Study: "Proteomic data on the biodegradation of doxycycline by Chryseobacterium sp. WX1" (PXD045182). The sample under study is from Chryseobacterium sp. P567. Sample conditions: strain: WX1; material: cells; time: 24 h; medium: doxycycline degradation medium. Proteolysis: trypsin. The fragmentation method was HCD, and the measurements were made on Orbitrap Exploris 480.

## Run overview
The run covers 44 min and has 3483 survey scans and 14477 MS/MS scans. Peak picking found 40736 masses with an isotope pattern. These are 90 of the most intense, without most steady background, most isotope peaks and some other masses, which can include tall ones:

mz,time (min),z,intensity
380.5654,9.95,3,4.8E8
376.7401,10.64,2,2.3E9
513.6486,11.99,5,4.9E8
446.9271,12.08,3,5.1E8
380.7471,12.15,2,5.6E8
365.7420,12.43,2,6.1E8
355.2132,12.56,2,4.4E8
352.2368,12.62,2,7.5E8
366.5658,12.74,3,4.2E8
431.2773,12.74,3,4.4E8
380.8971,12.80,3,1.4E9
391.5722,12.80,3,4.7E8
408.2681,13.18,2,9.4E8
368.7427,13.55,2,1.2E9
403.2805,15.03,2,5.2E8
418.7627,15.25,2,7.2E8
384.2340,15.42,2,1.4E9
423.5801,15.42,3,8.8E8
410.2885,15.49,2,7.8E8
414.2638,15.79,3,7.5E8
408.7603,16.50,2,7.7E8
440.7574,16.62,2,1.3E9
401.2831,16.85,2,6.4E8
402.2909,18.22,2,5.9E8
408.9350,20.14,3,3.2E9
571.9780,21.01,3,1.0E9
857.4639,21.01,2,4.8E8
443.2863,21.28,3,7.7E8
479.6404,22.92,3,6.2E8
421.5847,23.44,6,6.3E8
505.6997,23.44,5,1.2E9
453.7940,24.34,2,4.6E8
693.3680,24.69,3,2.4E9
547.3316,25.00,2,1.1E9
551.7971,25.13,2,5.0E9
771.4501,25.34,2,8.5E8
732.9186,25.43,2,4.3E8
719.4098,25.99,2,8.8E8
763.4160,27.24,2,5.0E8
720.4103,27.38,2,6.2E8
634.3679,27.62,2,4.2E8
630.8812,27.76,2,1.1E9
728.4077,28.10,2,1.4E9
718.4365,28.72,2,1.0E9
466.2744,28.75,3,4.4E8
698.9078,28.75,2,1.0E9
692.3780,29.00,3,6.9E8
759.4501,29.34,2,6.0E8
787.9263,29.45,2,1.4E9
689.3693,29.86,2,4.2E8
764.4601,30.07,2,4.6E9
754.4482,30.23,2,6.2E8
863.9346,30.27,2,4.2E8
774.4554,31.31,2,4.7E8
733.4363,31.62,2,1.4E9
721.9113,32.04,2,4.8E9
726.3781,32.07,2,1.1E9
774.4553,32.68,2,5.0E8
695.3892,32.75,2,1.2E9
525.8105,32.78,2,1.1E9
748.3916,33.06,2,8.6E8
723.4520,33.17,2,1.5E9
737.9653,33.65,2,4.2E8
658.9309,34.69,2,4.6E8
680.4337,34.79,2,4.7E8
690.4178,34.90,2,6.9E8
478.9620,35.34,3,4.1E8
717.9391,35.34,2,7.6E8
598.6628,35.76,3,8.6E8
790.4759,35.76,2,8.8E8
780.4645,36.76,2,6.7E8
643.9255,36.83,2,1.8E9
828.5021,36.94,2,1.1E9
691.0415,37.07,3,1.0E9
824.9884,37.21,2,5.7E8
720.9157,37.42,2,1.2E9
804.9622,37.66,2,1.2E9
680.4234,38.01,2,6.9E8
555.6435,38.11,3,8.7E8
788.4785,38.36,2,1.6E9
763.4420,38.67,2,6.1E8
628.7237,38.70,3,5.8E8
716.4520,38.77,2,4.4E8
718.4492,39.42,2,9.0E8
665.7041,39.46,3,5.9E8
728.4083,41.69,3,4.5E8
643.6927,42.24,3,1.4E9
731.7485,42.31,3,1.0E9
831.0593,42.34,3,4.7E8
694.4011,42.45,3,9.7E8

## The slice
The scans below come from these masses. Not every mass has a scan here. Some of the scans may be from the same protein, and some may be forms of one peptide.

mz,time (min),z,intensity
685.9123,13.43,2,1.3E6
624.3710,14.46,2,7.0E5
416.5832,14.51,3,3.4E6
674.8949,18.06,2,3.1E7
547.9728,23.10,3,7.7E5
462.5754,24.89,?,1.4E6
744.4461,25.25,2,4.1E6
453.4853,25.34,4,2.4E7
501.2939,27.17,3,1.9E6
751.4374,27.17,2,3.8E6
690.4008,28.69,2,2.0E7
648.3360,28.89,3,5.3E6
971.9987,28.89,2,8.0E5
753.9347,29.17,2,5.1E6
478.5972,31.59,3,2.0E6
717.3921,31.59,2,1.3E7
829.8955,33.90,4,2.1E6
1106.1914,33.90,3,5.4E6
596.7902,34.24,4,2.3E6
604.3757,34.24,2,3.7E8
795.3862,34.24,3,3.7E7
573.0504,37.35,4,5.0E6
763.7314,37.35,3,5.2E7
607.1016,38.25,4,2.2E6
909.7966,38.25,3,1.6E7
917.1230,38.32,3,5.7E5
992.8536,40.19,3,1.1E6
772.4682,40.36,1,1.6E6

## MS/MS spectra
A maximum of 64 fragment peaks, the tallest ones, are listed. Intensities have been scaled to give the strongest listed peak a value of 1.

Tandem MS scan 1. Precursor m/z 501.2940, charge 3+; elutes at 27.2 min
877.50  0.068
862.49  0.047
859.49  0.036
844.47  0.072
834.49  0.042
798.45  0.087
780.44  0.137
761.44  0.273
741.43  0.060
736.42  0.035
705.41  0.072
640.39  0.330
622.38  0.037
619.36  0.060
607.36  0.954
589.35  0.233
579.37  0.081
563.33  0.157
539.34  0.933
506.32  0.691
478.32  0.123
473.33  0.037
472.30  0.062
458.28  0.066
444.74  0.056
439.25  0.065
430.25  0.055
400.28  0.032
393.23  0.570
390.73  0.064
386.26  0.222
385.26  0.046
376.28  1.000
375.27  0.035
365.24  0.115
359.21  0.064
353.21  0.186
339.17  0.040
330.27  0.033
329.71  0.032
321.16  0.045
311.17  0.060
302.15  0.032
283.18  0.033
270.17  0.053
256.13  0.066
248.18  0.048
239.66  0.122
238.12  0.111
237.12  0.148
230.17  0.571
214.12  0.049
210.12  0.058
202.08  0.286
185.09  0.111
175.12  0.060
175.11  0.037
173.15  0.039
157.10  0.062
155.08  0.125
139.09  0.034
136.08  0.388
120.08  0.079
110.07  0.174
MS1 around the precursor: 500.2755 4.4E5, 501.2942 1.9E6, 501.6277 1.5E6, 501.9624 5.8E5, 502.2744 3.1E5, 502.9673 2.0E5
Possible sequences:
1) [TMT6plex]-YITPGTTYK[TMT6plex] - very strong
From: prolyl oligopeptidase (EU348_13480, A0A411DP54, Chryseobacterium indologenes)
Peak annotations: {"y1": 376.28, "y2": 539.34, "y2(2+)": 270.17, "y3": 640.39, "y4": 741.43, "y5": 798.45, "b1": 393.23, "b2": 506.32, "b3": 607.36, "b5": 761.44, "b6": 862.49, "y3-18": 622.38, "y5-18": 780.44, "y5-18(2+)": 390.73, "y6-18": 877.50, "y6-18(2+)": 439.25, "b3-18": 589.35, "b6-18": 844.47, "a1": 365.24, "a2": 478.32, "a3": 579.37, "a6": 834.49, "PG internal": 155.08, "TPG-18 internal": 238.12, "TPG internal": 256.13, "imm Y": 136.08, "cleaved tag": 230.17}

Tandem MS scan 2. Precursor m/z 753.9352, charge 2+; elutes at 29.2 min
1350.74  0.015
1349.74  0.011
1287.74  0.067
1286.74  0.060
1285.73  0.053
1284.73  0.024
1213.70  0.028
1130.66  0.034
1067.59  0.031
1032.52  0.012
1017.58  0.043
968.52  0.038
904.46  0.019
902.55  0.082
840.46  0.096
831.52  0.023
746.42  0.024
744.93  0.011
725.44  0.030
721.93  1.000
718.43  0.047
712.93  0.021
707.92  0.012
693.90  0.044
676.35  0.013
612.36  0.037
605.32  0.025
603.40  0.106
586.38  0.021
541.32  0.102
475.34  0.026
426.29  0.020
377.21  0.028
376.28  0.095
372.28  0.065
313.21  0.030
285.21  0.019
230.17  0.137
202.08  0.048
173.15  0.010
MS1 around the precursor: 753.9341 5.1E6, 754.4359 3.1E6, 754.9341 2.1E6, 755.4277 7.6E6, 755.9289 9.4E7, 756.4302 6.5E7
Possible sequences:
1) [TMT6plex]-M[Oxidation]IDAIDQVK[TMT6plex] - very strong
From: prolyl oligopeptidase (EU348_13480, A0A411DP54, Chryseobacterium indologenes)
Peak annotations: {"y1": 376.28, "y2": 475.34, "y3": 603.40, "y4": 718.43, "y5": 831.52, "y6": 902.55, "y7": 1017.58, "y8": 1130.66, "b1": 377.21, "b3": 605.32, "b4": 676.35, "b6": 904.46, "b7": 1032.52, "y3-17": 586.38, "b2-64": 426.29, "b3-64": 541.32, "b4-64": 612.36, "b5-64": 725.44, "b6-64": 840.46, "b7-64": 968.52, "b8-64": 1067.59, "parent-64(2+)": 721.93, "parent-18(2+)": 744.93, "cleaved tag": 230.17}

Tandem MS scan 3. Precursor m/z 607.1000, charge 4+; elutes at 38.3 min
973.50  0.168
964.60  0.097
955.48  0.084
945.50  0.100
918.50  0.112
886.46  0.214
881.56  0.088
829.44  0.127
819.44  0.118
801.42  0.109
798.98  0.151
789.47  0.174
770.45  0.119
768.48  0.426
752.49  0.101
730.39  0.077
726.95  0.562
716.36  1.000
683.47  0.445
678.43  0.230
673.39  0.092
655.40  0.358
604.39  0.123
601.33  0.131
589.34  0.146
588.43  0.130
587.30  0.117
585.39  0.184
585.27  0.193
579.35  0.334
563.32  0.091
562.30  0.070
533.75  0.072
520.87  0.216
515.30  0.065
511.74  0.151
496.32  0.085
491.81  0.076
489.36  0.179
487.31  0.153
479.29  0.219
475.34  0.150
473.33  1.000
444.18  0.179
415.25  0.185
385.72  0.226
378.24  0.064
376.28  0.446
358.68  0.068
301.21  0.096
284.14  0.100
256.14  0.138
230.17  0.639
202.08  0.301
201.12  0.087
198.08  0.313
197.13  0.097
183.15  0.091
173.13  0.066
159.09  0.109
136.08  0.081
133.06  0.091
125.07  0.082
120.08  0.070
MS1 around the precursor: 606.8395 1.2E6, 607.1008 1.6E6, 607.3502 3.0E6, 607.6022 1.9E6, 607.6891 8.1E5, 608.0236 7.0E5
Possible sequences:
1) [TMT6plex]-ANWDLGSPWEK[TMT6plex]PLPK[TMT6plex] - weak
2) [TMT6plex]-ANWDIGSPWEK[TMT6plex]PLPK[TMT6plex] - weak
The I/L forms fit the peaks equally well.
From: S9 family peptidase (EU348_10170, A0A411DME2, Chryseobacterium indologenes)
Peak annotations, taking the likeliest candidate: {"y1": 376.28, "y2": 473.33, "y4": 683.47, "y5(2+)": 520.87, "y6(2+)": 585.39, "y7(2+)": 678.43, "y8(2+)": 726.95, "y10(2+)": 798.98, "b1": 301.21, "b2": 415.25, "b3": 601.33, "b4": 716.36, "b5": 829.44, "b6": 886.46, "b7": 973.50, "b7-18": 955.48, "a7": 945.50, "PW-28 internal": 256.14, "PW internal": 284.14, "EK[TMT6plex] internal": 487.31, "WEK[TMT6plex] internal": 673.39, "imm W": 159.09, "cleaved tag": 230.17}

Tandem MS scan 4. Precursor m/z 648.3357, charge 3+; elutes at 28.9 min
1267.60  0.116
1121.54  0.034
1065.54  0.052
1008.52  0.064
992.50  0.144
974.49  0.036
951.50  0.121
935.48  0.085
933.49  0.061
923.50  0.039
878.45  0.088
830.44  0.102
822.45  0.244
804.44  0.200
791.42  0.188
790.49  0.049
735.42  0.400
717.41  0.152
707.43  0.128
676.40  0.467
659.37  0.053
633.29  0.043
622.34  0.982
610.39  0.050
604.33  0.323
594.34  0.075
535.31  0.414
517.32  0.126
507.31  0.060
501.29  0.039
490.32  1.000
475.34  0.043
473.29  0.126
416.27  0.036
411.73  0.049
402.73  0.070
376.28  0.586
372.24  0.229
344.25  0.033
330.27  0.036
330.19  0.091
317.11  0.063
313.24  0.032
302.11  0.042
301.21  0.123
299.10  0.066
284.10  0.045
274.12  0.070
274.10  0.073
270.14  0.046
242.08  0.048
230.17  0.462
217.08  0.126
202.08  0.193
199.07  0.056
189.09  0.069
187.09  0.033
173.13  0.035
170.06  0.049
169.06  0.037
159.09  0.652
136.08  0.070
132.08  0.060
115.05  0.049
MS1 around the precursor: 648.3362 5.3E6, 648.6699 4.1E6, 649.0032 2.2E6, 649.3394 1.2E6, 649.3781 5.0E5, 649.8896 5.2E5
Possible sequences:
1) [TMT6plex]-AAYSISEGGSDWNK[TMT6plex] - very strong
From: prolyl oligopeptidase (EU348_13480, A0A411DP54, Chryseobacterium indologenes)
Peak annotations: {"y1": 376.28, "y2": 490.32, "y3": 676.40, "y4": 791.42, "y5": 878.45, "y6": 935.48, "y7": 992.50, "y8": 1121.54, "b1": 301.21, "b2": 372.24, "b3": 535.31, "b4": 622.34, "b5": 735.42, "b6": 822.45, "b7": 951.50, "b8": 1008.52, "b9": 1065.54, "b11": 1267.60, "y2-17": 473.29, "y3-17": 659.37, "y3-17(2+)": 330.19, "y7-18": 974.49, "b4-18": 604.33, "b5-18": 717.41, "b6-18": 804.44, "b7-18": 933.49, "a2": 344.25, "a3": 507.31, "a4": 594.34, "a5": 707.43, "a7": 923.50, "GG internal": 115.05, "SE-28 internal": 189.09, "SE-18 internal": 199.07, "SE internal": 217.08, "SEG internal": 274.10, "DW-28 internal": 274.12, "DW internal": 302.11, "GGSD internal": 317.11, "imm Y": 136.08, "imm W": 159.09, "cleaved tag": 230.17}

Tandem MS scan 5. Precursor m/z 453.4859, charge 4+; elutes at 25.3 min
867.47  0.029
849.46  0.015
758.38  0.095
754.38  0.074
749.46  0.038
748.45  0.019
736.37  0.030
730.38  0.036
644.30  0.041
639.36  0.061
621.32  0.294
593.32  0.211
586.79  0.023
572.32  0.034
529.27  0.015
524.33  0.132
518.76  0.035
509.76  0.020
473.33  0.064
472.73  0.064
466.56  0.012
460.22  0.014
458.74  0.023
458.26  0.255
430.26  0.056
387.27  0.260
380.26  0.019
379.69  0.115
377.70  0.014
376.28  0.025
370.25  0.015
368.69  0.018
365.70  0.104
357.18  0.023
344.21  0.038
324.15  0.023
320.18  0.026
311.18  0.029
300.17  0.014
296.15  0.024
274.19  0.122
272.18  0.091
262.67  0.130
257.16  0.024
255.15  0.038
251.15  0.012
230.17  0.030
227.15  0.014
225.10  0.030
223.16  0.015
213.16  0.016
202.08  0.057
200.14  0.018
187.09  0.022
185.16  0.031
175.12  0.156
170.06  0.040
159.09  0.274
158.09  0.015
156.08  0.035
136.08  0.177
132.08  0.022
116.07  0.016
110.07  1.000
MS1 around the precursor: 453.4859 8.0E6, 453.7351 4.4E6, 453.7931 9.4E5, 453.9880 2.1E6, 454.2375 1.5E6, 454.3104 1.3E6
Possible sequences:
1) [TMT6plex]-GGNYHWIDN[Deamidated]HLVR - very strong
From: Phosphoheptose isomerase (EU348_09220, A0A411DLV9, Chryseobacterium indologenes)
Peak annotations: {"y1": 175.12, "y2": 274.19, "y3": 387.27, "y4": 524.33, "y4(2+)": 262.67, "y5": 639.36, "y5(2+)": 320.18, "y6": 754.38, "y6(2+)": 377.70, "y7": 867.47, "b2": 344.21, "b3": 458.26, "b4": 621.32, "b5": 758.38, "b5(2+)": 379.69, "b6(2+)": 472.73, "b7(2+)": 529.27, "b8(2+)": 586.79, "b9(2+)": 644.30, "y1-17": 158.09, "y2-17": 257.16, "y3-17": 370.25, "y6-18": 736.37, "y6-18(2+)": 368.69, "y7-18": 849.46, "y8-17(2+)": 518.76, "a3": 430.26, "a4": 593.32, "a5": 730.38, "LV-28 internal": 185.16, "LV internal": 213.16, "HL-28 internal": 223.16, "HL internal": 251.15, "WI-28 internal": 272.18, "HW-28 internal": 296.15, "WI internal": 300.17, "HW internal": 324.15, "imm H": 110.07, "imm Y": 136.08, "imm W": 159.09, "cleaved tag": 230.17}

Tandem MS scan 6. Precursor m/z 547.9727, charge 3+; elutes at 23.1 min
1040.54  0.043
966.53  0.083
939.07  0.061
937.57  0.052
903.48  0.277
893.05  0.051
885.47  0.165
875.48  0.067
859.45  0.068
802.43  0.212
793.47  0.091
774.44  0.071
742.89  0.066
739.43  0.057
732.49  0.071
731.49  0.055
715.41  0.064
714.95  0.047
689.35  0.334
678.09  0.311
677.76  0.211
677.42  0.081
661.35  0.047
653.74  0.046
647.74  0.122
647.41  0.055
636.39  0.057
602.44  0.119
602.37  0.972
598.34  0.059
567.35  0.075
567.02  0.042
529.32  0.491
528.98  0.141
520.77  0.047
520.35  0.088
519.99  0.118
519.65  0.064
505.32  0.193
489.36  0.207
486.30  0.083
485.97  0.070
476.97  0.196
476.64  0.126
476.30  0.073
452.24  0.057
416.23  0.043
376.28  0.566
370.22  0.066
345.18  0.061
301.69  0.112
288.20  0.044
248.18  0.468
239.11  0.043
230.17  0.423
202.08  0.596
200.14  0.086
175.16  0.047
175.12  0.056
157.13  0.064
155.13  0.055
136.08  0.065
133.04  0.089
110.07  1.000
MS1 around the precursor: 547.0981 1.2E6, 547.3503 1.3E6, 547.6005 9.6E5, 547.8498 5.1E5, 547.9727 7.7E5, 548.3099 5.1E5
Possible sequences:
1) [TMT6plex]-EGIC[Carbamidomethyl]ITHPEK[TMT6plex] - very strong
From: Histidine kinase (AOB46_21390, A0A0N0ZSW9, Chryseobacterium indologenes)
Peak annotations: {"y1": 376.28, "y2": 505.32, "y3": 602.37, "y3(2+)": 301.69, "y4": 739.43, "y4(2+)": 370.22, "b2": 416.23, "b3": 529.32, "b4": 689.35, "b5": 802.43, "b6": 903.48, "b7": 1040.54, "b7(2+)": 520.77, "b6-18": 885.47, "a4": 661.35, "a5": 774.44, "a6": 875.48, "TH internal": 239.11, "imm H": 110.07, "imm C(cam)": 133.04, "cleaved tag": 230.17}

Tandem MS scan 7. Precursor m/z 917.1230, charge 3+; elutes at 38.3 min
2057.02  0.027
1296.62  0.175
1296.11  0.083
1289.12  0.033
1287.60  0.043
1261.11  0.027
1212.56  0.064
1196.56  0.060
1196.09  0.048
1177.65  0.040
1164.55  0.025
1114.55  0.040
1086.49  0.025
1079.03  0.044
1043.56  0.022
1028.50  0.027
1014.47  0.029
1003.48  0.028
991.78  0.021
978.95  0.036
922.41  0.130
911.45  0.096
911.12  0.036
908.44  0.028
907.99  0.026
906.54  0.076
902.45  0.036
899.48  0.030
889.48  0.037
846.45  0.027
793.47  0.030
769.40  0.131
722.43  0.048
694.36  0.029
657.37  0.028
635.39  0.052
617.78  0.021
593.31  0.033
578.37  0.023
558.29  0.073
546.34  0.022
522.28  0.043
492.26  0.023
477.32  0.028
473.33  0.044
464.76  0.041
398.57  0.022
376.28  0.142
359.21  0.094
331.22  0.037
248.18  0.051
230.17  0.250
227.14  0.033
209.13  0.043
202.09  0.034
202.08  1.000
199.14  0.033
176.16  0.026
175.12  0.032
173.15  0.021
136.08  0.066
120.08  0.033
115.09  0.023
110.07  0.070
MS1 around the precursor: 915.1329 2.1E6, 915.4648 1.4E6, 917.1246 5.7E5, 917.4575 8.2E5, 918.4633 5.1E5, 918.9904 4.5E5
Possible sequences:
1) [TMT6plex]-EYATSTNTDIFAYDLASGTTK[TMT6plex] with a sodium ion in place of a proton (+21.982 Da) (unlocalised) - strong
From: S9 family peptidase (EU348_10170, A0A411DME2, Chryseobacterium indologenes)
Peak annotations: {"y1": 376.28, "y2": 477.32, "y3": 578.37, "y4": 635.39, "y5": 722.43, "y6": 793.47, "y7": 906.54, "y8": 1043.56, "y12(2+)": 769.40, "y17(2+)": 1028.50, "y18(2+)": 1079.03, "y19(2+)": 1114.55, "y20(2+)": 1196.09, "b1": 359.21, "b2": 522.28, "b3": 593.31, "b4": 694.36, "b9": 1212.56, "a1": 331.22, "parent-18(3+)": 911.12, "parent-17(3+)": 911.45, "imm F": 120.08, "imm Y": 136.08, "cleaved tag": 230.17}

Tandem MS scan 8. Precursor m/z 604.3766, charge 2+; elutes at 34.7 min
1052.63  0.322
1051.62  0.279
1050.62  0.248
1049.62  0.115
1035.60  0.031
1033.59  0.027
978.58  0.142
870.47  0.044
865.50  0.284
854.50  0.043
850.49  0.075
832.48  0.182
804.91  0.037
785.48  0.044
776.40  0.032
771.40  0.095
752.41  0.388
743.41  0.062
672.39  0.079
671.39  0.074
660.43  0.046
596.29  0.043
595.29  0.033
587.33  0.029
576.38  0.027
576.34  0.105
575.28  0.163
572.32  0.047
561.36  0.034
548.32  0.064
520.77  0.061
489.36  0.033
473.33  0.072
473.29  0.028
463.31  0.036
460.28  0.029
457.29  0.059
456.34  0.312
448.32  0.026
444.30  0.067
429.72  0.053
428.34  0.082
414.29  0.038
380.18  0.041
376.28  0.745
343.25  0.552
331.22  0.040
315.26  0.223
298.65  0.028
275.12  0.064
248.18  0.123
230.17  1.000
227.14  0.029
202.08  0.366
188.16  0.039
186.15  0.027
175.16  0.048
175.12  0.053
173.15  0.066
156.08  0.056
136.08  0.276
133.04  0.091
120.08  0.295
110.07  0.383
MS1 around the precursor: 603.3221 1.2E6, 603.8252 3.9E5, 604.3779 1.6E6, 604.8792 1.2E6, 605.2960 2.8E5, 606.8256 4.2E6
Possible sequences: no reliable match

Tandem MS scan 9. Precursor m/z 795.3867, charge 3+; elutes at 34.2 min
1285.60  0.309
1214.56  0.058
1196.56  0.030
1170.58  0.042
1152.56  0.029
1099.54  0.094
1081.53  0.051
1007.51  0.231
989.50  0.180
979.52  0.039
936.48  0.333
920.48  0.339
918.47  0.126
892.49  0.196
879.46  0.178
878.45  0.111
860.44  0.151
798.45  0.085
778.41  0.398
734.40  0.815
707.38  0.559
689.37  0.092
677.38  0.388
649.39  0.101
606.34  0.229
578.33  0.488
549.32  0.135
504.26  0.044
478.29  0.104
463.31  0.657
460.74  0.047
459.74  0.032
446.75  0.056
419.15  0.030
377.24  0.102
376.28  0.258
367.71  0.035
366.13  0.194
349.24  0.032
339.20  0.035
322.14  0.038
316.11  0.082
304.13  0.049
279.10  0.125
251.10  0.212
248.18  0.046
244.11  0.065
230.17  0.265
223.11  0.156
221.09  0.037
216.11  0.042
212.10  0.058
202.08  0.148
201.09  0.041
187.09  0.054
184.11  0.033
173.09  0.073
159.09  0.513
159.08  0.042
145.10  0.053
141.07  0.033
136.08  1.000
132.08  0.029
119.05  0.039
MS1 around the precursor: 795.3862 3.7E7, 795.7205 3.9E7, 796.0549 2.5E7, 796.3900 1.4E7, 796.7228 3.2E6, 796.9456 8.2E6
Possible sequences:
1) [TMT6plex]-FTAGAGWSYDYGTAEDSK[TMT6plex] - very strong
From: prolyl oligopeptidase (EU348_13480, A0A411DP54, Chryseobacterium indologenes)
Peak annotations: {"y1": 376.28, "y2": 463.31, "y3": 578.33, "y4": 707.38, "y5": 778.41, "y6": 879.46, "y7": 936.48, "y8": 1099.54, "y9": 1214.56, "b1": 377.24, "b2": 478.29, "b3": 549.32, "b4": 606.34, "b5": 677.38, "b6": 734.40, "b7": 920.48, "b8": 1007.51, "b9": 1170.58, "b10": 1285.60, "y4-18": 689.37, "y7-18": 918.47, "y7-18(2+)": 459.74, "y8-18": 1081.53, "y9-18": 1196.56, "b8-18": 989.50, "b9-18": 1152.56, "a1": 349.24, "a5": 649.39, "a7": 892.49, "a8": 979.52, "GT-18 internal": 141.07, "TA-28 internal": 145.10, "GT internal": 159.08, "TA internal": 173.09, "AE internal": 201.09, "GW-28 internal": 216.11, "YG internal": 221.09, "SY-28 internal": 223.11, "GW internal": 244.11, "SY internal": 251.10, "YD internal": 279.10, "YGT-18 internal": 304.13, "AED internal": 316.11, "YGT internal": 322.14, "SYD internal": 366.13, "imm Y": 136.08, "imm W": 159.09, "cleaved tag": 230.17}

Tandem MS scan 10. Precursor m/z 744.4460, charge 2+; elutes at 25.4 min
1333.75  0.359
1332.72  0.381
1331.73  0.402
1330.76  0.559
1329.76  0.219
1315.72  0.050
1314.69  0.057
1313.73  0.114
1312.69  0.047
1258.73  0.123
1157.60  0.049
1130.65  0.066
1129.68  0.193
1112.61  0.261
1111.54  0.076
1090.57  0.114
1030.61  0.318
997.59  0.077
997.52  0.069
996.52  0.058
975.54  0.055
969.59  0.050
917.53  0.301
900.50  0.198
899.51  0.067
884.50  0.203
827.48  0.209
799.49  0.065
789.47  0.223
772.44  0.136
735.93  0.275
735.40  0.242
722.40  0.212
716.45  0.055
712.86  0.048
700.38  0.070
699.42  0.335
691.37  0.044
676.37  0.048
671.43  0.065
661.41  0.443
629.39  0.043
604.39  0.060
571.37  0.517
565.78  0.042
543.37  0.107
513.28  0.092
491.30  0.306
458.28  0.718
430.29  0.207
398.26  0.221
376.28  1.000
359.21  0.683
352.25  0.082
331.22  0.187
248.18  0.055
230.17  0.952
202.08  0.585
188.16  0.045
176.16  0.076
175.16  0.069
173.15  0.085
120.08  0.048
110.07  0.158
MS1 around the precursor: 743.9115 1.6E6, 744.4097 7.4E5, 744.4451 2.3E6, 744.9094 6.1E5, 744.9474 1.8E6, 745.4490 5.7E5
Possible sequences:
1) [TMT6plex]-EVIQQGIDK[TMT6plex] - very strong
From: Vgr family protein (EU348_11690, A0A411DN57, Chryseobacterium indologenes)
Peak annotations: {"y1": 376.28, "y2": 491.30, "y3": 604.39, "y4": 661.41, "y5": 789.47, "y6": 917.53, "y7": 1030.61, "y8": 1129.68, "b1": 359.21, "b2": 458.28, "b3": 571.37, "b4": 699.42, "b5": 827.48, "b6": 884.50, "b7": 997.59, "b8": 1112.61, "y5-17": 772.44, "y6-18": 899.51, "y6-17": 900.50, "a1": 331.22, "a2": 430.29, "a3": 543.37, "a4": 671.43, "a5": 799.49, "a7": 969.59, "parent-17(2+)": 735.93, "cleaved tag": 230.17}

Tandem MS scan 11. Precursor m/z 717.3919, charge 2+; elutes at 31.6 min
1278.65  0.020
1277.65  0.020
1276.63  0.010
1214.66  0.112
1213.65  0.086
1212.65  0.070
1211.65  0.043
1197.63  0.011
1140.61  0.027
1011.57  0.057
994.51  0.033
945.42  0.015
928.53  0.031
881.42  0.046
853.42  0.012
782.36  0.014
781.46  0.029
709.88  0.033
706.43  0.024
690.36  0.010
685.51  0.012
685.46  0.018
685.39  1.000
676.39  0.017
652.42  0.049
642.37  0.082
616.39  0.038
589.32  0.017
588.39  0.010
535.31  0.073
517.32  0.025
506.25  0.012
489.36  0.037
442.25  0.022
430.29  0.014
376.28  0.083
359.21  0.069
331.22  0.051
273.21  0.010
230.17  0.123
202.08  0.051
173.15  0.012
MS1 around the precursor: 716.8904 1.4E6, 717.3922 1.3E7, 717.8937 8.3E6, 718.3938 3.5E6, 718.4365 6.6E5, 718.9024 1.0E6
Possible sequences:
1) [TMT6plex]-EM[Oxidation]FEYLK[TMT6plex] - very strong
From: prolyl oligopeptidase (EU348_13480, A0A411DP54, Chryseobacterium indologenes)
Peak annotations: {"y1": 376.28, "y2": 489.36, "y3": 652.42, "y4": 781.46, "y5": 928.53, "b1": 359.21, "b2": 506.25, "b4": 782.36, "b5": 945.42, "y6-64": 1011.57, "b2-64": 442.25, "b3-64": 589.32, "b5-64": 881.42, "b6-64": 994.51, "a1": 331.22, "parent-64(2+)": 685.39, "cleaved tag": 230.17}

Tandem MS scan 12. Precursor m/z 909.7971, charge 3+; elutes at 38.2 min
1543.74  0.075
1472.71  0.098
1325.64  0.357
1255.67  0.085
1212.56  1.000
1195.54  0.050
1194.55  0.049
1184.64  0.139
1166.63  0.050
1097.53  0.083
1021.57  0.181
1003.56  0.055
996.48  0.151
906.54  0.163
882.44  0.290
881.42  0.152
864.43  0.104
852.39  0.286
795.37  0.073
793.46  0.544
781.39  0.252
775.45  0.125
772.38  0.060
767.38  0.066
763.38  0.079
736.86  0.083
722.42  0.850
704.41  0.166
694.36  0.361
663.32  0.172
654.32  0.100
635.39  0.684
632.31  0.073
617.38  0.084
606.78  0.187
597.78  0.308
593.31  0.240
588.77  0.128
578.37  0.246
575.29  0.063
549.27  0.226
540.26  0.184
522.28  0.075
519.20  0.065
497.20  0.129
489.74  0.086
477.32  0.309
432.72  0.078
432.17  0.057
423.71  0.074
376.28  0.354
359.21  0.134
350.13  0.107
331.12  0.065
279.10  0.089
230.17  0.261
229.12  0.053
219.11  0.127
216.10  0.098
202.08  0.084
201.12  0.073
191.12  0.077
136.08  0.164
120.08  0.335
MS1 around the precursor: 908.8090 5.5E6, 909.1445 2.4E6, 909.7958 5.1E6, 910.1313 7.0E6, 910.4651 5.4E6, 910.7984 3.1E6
Compared with scan 7, the neutral mass is about 21.98 Da lighter. The peaks in common include scan 7's b9, y1, y2, y3, y4, y5, y6 and y7. Shifted by that mass: that scan's y8 to 1021.57.
Possible sequences:
1) [TMT6plex]-EYATSTNTDIFAYDLASGTTK[TMT6plex] - very strong
From: S9 family peptidase (EU348_10170, A0A411DME2, Chryseobacterium indologenes)
Peak annotations: {"y1": 376.28, "y2": 477.32, "y3": 578.37, "y4": 635.39, "y5": 722.42, "y6": 793.46, "y7": 906.54, "y8": 1021.57, "y9": 1184.64, "y10": 1255.67, "b1": 359.21, "b2": 522.28, "b3": 593.31, "b4": 694.36, "b5": 781.39, "b6": 882.44, "b7": 996.48, "b8": 1097.53, "b9": 1212.56, "b10": 1325.64, "b11": 1472.71, "b12": 1543.74, "y4-18": 617.38, "y5-18": 704.41, "y6-18": 775.45, "y8-18": 1003.56, "y9-18": 1166.63, "b5-18": 763.38, "b6-18": 864.43, "b9-18": 1194.55, "b9-17": 1195.54, "FA-28 internal": 191.12, "DI-28 internal": 201.12, "TN internal": 216.10, "FA internal": 219.11, "DI internal": 229.12, "YD internal": 279.10, "NTD internal": 331.12, "AYD internal": 350.13, "TNTD internal": 432.17, "FAYD internal": 497.20, "imm F": 120.08, "imm Y": 136.08, "cleaved tag": 230.17}

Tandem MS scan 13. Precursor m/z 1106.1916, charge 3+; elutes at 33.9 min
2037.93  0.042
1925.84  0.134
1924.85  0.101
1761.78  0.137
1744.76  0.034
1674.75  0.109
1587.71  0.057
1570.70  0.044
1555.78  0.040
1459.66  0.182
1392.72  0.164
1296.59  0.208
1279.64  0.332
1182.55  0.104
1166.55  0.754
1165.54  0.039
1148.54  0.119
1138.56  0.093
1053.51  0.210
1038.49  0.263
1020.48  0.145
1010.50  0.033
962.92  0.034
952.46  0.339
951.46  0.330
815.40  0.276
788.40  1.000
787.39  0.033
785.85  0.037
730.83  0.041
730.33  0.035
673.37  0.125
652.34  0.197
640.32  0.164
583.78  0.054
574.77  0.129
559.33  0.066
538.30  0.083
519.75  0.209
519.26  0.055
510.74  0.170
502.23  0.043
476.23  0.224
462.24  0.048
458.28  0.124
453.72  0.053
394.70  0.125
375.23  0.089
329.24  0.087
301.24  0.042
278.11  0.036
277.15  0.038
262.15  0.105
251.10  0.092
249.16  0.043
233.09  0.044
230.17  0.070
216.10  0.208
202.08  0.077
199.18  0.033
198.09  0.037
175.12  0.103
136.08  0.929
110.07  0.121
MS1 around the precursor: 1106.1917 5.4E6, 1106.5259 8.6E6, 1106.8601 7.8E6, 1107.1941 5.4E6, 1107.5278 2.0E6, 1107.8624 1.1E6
Possible sequences:
1) [TMT6plex]-IDTNDYSQIIYSSQYNETHYNYLSR - very strong
From: Vgr family protein (EU348_11690, A0A411DN57, Chryseobacterium indologenes)
Peak annotations: {"y1": 175.12, "y2": 262.15, "y3": 375.23, "y4": 538.30, "y5": 652.34, "y6": 815.40, "y7": 952.46, "y8": 1053.51, "y9": 1182.55, "y10": 1296.59, "y11": 1459.66, "y11(2+)": 730.33, "y12": 1587.71, "y13": 1674.75, "y14": 1761.78, "y15": 1924.85, "y15(2+)": 962.92, "y16": 2037.93, "b2": 458.28, "b3": 559.33, "b4": 673.37, "b5": 788.40, "b6": 951.46, "b7": 1038.49, "b8": 1166.55, "b9": 1279.64, "b10": 1392.72, "b11": 1555.78, "y12-17": 1570.70, "y12-17(2+)": 785.85, "y14-17": 1744.76, "b7-18": 1020.48, "b8-18": 1148.54, "a7": 1010.50, "a8": 1138.56, "TN-18 internal": 198.09, "TN internal": 216.10, "YS-18 internal": 233.09, "IY-28 internal": 249.16, "YS internal": 251.10, "IY internal": 277.15, "YN internal": 278.11, "imm H": 110.07, "imm Y": 136.08, "cleaved tag": 230.17, "y11(2+) isotope": 730.83, "y15 isotope": 1925.84}

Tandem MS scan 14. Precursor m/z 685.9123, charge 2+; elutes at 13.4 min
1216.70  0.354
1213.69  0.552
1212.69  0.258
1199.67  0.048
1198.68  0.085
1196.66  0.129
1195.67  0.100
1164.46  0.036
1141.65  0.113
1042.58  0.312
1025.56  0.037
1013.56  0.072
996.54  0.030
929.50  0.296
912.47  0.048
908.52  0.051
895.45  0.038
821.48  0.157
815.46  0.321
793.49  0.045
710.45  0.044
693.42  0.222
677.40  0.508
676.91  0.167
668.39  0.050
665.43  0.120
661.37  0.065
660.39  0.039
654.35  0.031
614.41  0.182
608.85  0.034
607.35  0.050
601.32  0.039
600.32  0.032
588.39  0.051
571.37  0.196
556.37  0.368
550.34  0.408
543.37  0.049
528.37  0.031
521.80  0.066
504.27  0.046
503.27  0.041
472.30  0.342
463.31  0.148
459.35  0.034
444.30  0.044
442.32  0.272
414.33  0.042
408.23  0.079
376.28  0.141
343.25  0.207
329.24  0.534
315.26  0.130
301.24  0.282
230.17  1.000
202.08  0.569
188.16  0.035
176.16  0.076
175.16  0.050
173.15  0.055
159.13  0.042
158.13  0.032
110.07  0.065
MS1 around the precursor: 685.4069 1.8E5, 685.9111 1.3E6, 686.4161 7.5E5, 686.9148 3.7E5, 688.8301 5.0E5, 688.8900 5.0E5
Possible sequences:
1) [TMT6plex]-VLNHQSSK[TMT6plex] - very strong
From: S9 family peptidase (EU348_10170, A0A411DME2, Chryseobacterium indologenes)
Peak annotations: {"y1": 376.28, "y2": 463.31, "y3": 550.34, "y5": 815.46, "y5(2+)": 408.23, "y6": 929.50, "y7": 1042.58, "y7(2+)": 521.80, "b1": 329.24, "b2": 442.32, "b3": 556.37, "b4": 693.42, "b5": 821.48, "b6": 908.52, "y4-18": 660.39, "y4-17": 661.37, "y6-17": 912.47, "y7-17": 1025.56, "a1": 301.24, "a2": 414.33, "a3": 528.37, "a4": 665.43, "a5": 793.49, "parent-18(2+)": 676.91, "parent-17(2+)": 677.40, "imm H": 110.07, "cleaved tag": 230.17}

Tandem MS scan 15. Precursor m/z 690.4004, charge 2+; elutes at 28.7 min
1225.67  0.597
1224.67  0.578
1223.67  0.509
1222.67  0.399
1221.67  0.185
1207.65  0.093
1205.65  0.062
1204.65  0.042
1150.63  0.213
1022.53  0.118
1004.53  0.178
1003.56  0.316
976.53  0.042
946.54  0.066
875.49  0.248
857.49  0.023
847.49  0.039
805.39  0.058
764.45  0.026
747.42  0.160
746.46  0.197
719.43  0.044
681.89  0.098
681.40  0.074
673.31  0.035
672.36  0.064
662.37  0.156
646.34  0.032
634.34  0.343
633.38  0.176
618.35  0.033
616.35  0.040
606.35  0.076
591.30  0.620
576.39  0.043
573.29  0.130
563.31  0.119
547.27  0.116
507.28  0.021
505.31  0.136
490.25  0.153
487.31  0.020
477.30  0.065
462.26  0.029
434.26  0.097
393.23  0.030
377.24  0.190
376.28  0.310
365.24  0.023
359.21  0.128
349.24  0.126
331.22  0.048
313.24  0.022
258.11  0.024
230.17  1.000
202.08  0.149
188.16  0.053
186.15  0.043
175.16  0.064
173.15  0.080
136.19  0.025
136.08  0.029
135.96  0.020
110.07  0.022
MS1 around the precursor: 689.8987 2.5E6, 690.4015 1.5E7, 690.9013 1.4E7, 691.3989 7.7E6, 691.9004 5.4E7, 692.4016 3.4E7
Possible sequences:
1) [TMT6plex]-FGAELQEK[TMT6plex] - very strong
From: prolyl oligopeptidase (EU348_13480, A0A411DP54, Chryseobacterium indologenes)
Peak annotations: {"y1": 376.28, "y2": 505.31, "y3": 633.38, "y4": 746.46, "y6": 946.54, "y7": 1003.56, "b1": 377.24, "b2": 434.26, "b4": 634.34, "b5": 747.42, "b6": 875.49, "b7": 1004.53, "y2-18": 487.31, "y3-17": 616.35, "a1": 349.24, "a3": 477.30, "a4": 606.35, "a5": 719.43, "a7": 976.53, "parent-18(2+)": 681.40, "parent-17(2+)": 681.89, "GAE internal": 258.11, "cleaved tag": 230.17}

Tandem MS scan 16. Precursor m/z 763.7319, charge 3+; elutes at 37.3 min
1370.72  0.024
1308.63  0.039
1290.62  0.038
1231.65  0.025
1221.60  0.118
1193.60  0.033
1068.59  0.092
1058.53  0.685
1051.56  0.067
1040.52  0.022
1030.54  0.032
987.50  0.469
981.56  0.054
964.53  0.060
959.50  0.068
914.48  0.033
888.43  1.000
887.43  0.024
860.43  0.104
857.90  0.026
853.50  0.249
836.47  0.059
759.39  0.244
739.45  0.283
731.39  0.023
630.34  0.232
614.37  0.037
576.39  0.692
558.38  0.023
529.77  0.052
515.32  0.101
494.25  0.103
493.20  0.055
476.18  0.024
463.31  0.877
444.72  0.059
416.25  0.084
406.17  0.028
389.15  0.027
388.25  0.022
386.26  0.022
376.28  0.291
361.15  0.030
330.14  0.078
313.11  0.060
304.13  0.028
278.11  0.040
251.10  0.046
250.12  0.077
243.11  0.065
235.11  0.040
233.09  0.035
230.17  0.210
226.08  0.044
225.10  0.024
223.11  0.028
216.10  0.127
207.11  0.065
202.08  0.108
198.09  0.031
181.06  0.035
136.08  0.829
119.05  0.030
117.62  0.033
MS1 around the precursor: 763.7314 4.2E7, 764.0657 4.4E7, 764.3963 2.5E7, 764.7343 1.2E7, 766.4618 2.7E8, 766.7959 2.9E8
Possible sequences:
1) [TMT6plex]-WVDEEVAYSQNYLSK[TMT6plex] - very strong
From: prolyl oligopeptidase (EU348_13480, A0A411DP54, Chryseobacterium indologenes)
Peak annotations: {"y1": 376.28, "y2": 463.31, "y3": 576.39, "y4": 739.45, "y5": 853.50, "y6": 981.56, "y7": 1068.59, "y8": 1231.65, "b1": 416.25, "b2": 515.32, "b3": 630.34, "b4": 759.39, "b5": 888.43, "b6": 987.50, "b7": 1058.53, "b8": 1221.60, "b9": 1308.63, "y3-18": 558.38, "y5-17": 836.47, "y6-17": 964.53, "y7-17": 1051.56, "b7-18": 1040.52, "b9-18": 1290.62, "a1": 388.25, "a4": 731.39, "a5": 860.43, "a6": 959.50, "a7": 1030.54, "a8": 1193.60, "SQ-18 internal": 198.09, "AY-28 internal": 207.11, "SQ internal": 216.10, "YS-28 internal": 223.11, "YS-18 internal": 233.09, "AY internal": 235.11, "QN internal": 243.11, "NY-28 internal": 250.12, "YS internal": 251.10, "NY internal": 278.11, "SQN internal": 330.14, "QNY internal": 406.17, "YSQN internal": 493.20, "imm Y": 136.08, "cleaved tag": 230.17}

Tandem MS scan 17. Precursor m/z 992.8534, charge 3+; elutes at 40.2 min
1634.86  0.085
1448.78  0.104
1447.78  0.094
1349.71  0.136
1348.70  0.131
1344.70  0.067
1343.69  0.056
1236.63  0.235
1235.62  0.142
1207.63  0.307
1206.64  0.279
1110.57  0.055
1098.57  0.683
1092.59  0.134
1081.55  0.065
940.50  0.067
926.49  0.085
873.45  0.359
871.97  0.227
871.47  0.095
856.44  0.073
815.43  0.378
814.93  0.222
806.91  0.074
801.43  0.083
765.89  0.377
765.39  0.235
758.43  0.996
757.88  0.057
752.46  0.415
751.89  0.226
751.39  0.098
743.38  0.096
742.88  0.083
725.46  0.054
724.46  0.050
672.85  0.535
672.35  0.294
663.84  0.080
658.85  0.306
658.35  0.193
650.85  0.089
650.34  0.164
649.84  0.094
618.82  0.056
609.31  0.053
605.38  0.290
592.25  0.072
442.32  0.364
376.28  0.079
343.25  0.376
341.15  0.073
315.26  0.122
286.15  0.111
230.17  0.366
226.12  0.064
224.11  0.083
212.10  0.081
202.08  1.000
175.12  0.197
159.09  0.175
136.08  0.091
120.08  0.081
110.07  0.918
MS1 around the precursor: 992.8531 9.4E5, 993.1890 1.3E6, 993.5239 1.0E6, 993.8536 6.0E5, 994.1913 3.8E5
Possible sequences:
1) [TMT6plex]-LVYFPNENHWVLHPQN[Deamidated]GLVWQR - very strong
From: S9 family peptidase (EU348_10170, A0A411DME2, Chryseobacterium indologenes)
Peak annotations: {"y1": 175.12, "y6": 758.43, "y7": 873.45, "y9": 1098.57, "y10": 1235.62, "y11": 1348.70, "y12": 1447.78, "b1": 343.25, "b2": 442.32, "b3": 605.38, "b4": 752.46, "b7": 1092.59, "b8": 1206.64, "b9": 1343.69, "b9(2+)": 672.35, "b10(2+)": 765.39, "b11(2+)": 814.93, "b12(2+)": 871.47, "y2-17": 286.15, "b9-17(2+)": 663.84, "a1": 315.26, "a4": 724.46, "PN internal": 212.10, "PQ internal": 226.12, "PNE internal": 341.15, "PNENH internal": 592.25, "imm H": 110.07, "imm F": 120.08, "imm Y": 136.08, "imm W": 159.09, "cleaved tag": 230.17, "b10(2+) isotope": 765.89, "b11(2+) isotope": 815.43, "b8 isotope": 1207.63, "b9 isotope": 1344.70, "y11 isotope": 1349.71, "y12 isotope": 1448.78}

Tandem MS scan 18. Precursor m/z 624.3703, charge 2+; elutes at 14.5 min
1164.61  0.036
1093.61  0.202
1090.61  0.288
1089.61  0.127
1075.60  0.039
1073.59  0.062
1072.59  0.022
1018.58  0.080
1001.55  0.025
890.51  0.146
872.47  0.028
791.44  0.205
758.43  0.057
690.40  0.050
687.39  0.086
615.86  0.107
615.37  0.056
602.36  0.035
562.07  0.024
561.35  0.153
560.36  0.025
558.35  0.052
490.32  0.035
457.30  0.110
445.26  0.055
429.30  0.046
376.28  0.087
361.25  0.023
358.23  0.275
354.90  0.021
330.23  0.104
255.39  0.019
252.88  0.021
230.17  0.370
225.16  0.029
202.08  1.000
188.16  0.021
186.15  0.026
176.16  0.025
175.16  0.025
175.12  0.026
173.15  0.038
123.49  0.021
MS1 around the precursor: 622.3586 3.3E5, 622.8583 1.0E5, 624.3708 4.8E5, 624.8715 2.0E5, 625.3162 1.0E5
Possible sequences:
1) [TMT6plex]-QVTEANK[TMT6plex] - very strong
From: S9 family peptidase (EU348_10170, A0A411DME2, Chryseobacterium indologenes)
Peak annotations: {"y1": 376.28, "y2": 490.32, "y3": 561.35, "y4": 690.40, "y5": 791.44, "y6": 890.51, "b1": 358.23, "b2": 457.30, "b3": 558.35, "b4": 687.39, "b5": 758.43, "b6": 872.47, "a1": 330.23, "a2": 429.30, "parent-18(2+)": 615.37, "parent-17(2+)": 615.86, "cleaved tag": 230.17}

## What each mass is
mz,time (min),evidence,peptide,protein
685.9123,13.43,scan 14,[TMT6plex]-VLNHQSSK[TMT6plex],S9 family peptidase (A0A411DME2)
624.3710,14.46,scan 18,[TMT6plex]-QVTEANK[TMT6plex],S9 family peptidase (A0A411DME2)
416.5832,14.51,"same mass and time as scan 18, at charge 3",[TMT6plex]-QVTEANK[TMT6plex],S9 family peptidase (A0A411DME2)
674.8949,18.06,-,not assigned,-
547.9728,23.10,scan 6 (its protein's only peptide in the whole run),[TMT6plex]-EGIC[Carbamidomethyl]ITHPEK[TMT6plex],Histidine kinase (A0A0N0ZSW9) (rests on one peptide)
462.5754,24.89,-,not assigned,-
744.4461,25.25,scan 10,[TMT6plex]-EVIQQGIDK[TMT6plex],Vgr family protein (A0A411DN57)
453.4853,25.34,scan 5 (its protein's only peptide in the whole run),[TMT6plex]-GGNYHWIDN[Deamidated]HLVR,Phosphoheptose isomerase (A0A411DLV9) (rests on one peptide)
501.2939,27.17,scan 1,[TMT6plex]-YITPGTTYK[TMT6plex],prolyl oligopeptidase (A0A411DP54)
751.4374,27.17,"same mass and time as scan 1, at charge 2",[TMT6plex]-YITPGTTYK[TMT6plex],prolyl oligopeptidase (A0A411DP54)
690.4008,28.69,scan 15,[TMT6plex]-FGAELQEK[TMT6plex],prolyl oligopeptidase (A0A411DP54)
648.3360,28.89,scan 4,[TMT6plex]-AAYSISEGGSDWNK[TMT6plex],prolyl oligopeptidase (A0A411DP54)
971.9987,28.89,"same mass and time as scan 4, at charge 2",[TMT6plex]-AAYSISEGGSDWNK[TMT6plex],prolyl oligopeptidase (A0A411DP54)
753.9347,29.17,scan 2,[TMT6plex]-M[Oxidation]IDAIDQVK[TMT6plex],prolyl oligopeptidase (A0A411DP54)
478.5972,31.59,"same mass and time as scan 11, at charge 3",[TMT6plex]-EM[Oxidation]FEYLK[TMT6plex],prolyl oligopeptidase (A0A411DP54)
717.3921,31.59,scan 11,[TMT6plex]-EM[Oxidation]FEYLK[TMT6plex],prolyl oligopeptidase (A0A411DP54)
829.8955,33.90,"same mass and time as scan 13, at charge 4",[TMT6plex]-IDTNDYSQIIYSSQYNETHYNYLSR,Vgr family protein (A0A411DN57)
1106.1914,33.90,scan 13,[TMT6plex]-IDTNDYSQIIYSSQYNETHYNYLSR,Vgr family protein (A0A411DN57)
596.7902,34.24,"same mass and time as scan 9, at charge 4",[TMT6plex]-FTAGAGWSYDYGTAEDSK[TMT6plex],prolyl oligopeptidase (A0A411DP54)
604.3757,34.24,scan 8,not assigned,-
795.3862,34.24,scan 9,[TMT6plex]-FTAGAGWSYDYGTAEDSK[TMT6plex],prolyl oligopeptidase (A0A411DP54)
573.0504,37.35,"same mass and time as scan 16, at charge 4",[TMT6plex]-WVDEEVAYSQNYLSK[TMT6plex],prolyl oligopeptidase (A0A411DP54)
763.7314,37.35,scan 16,[TMT6plex]-WVDEEVAYSQNYLSK[TMT6plex],prolyl oligopeptidase (A0A411DP54)
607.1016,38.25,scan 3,[TMT6plex]-ANWDLGSPWEK[TMT6plex]PLPK[TMT6plex] (I or L uncertain),S9 family peptidase (A0A411DME2)
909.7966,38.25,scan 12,[TMT6plex]-EYATSTNTDIFAYDLASGTTK[TMT6plex],S9 family peptidase (A0A411DME2)
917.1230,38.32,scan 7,"[TMT6plex]-EYATSTNTDIFAYDLASGTTK[TMT6plex], carrying a sodium ion in place of a proton (+21.982 Da) at an undetermined site",S9 family peptidase (A0A411DME2)
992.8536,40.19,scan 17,[TMT6plex]-LVYFPNENHWVLHPQN[Deamidated]GLVWQR,S9 family peptidase (A0A411DME2)
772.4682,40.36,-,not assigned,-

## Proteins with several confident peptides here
- Scans 1, 2, 4, 9, 11, 15 and 16: 7 peptides of prolyl oligopeptidase (EU348_13480, A0A411DP54, Chryseobacterium indologenes). These scans cover residues 59-73, 156-169, 357-365, 404-412, 588-612 and 648-655 of its 700 residues.
- Scans 3, 7, 12, 14, 17 and 18: 5 peptides of S9 family peptidase (EU348_10170, A0A411DME2, Chryseobacterium indologenes). These scans cover residues 68-75, 231-251, 392-398, 569-583 and 633-654 of its 664 residues.
- Scans 10 and 13: 2 peptides of Vgr family protein (EU348_11690, A0A411DN57, Chryseobacterium indologenes). These scans cover residues 160-168 and 175-199 of its 641 residues.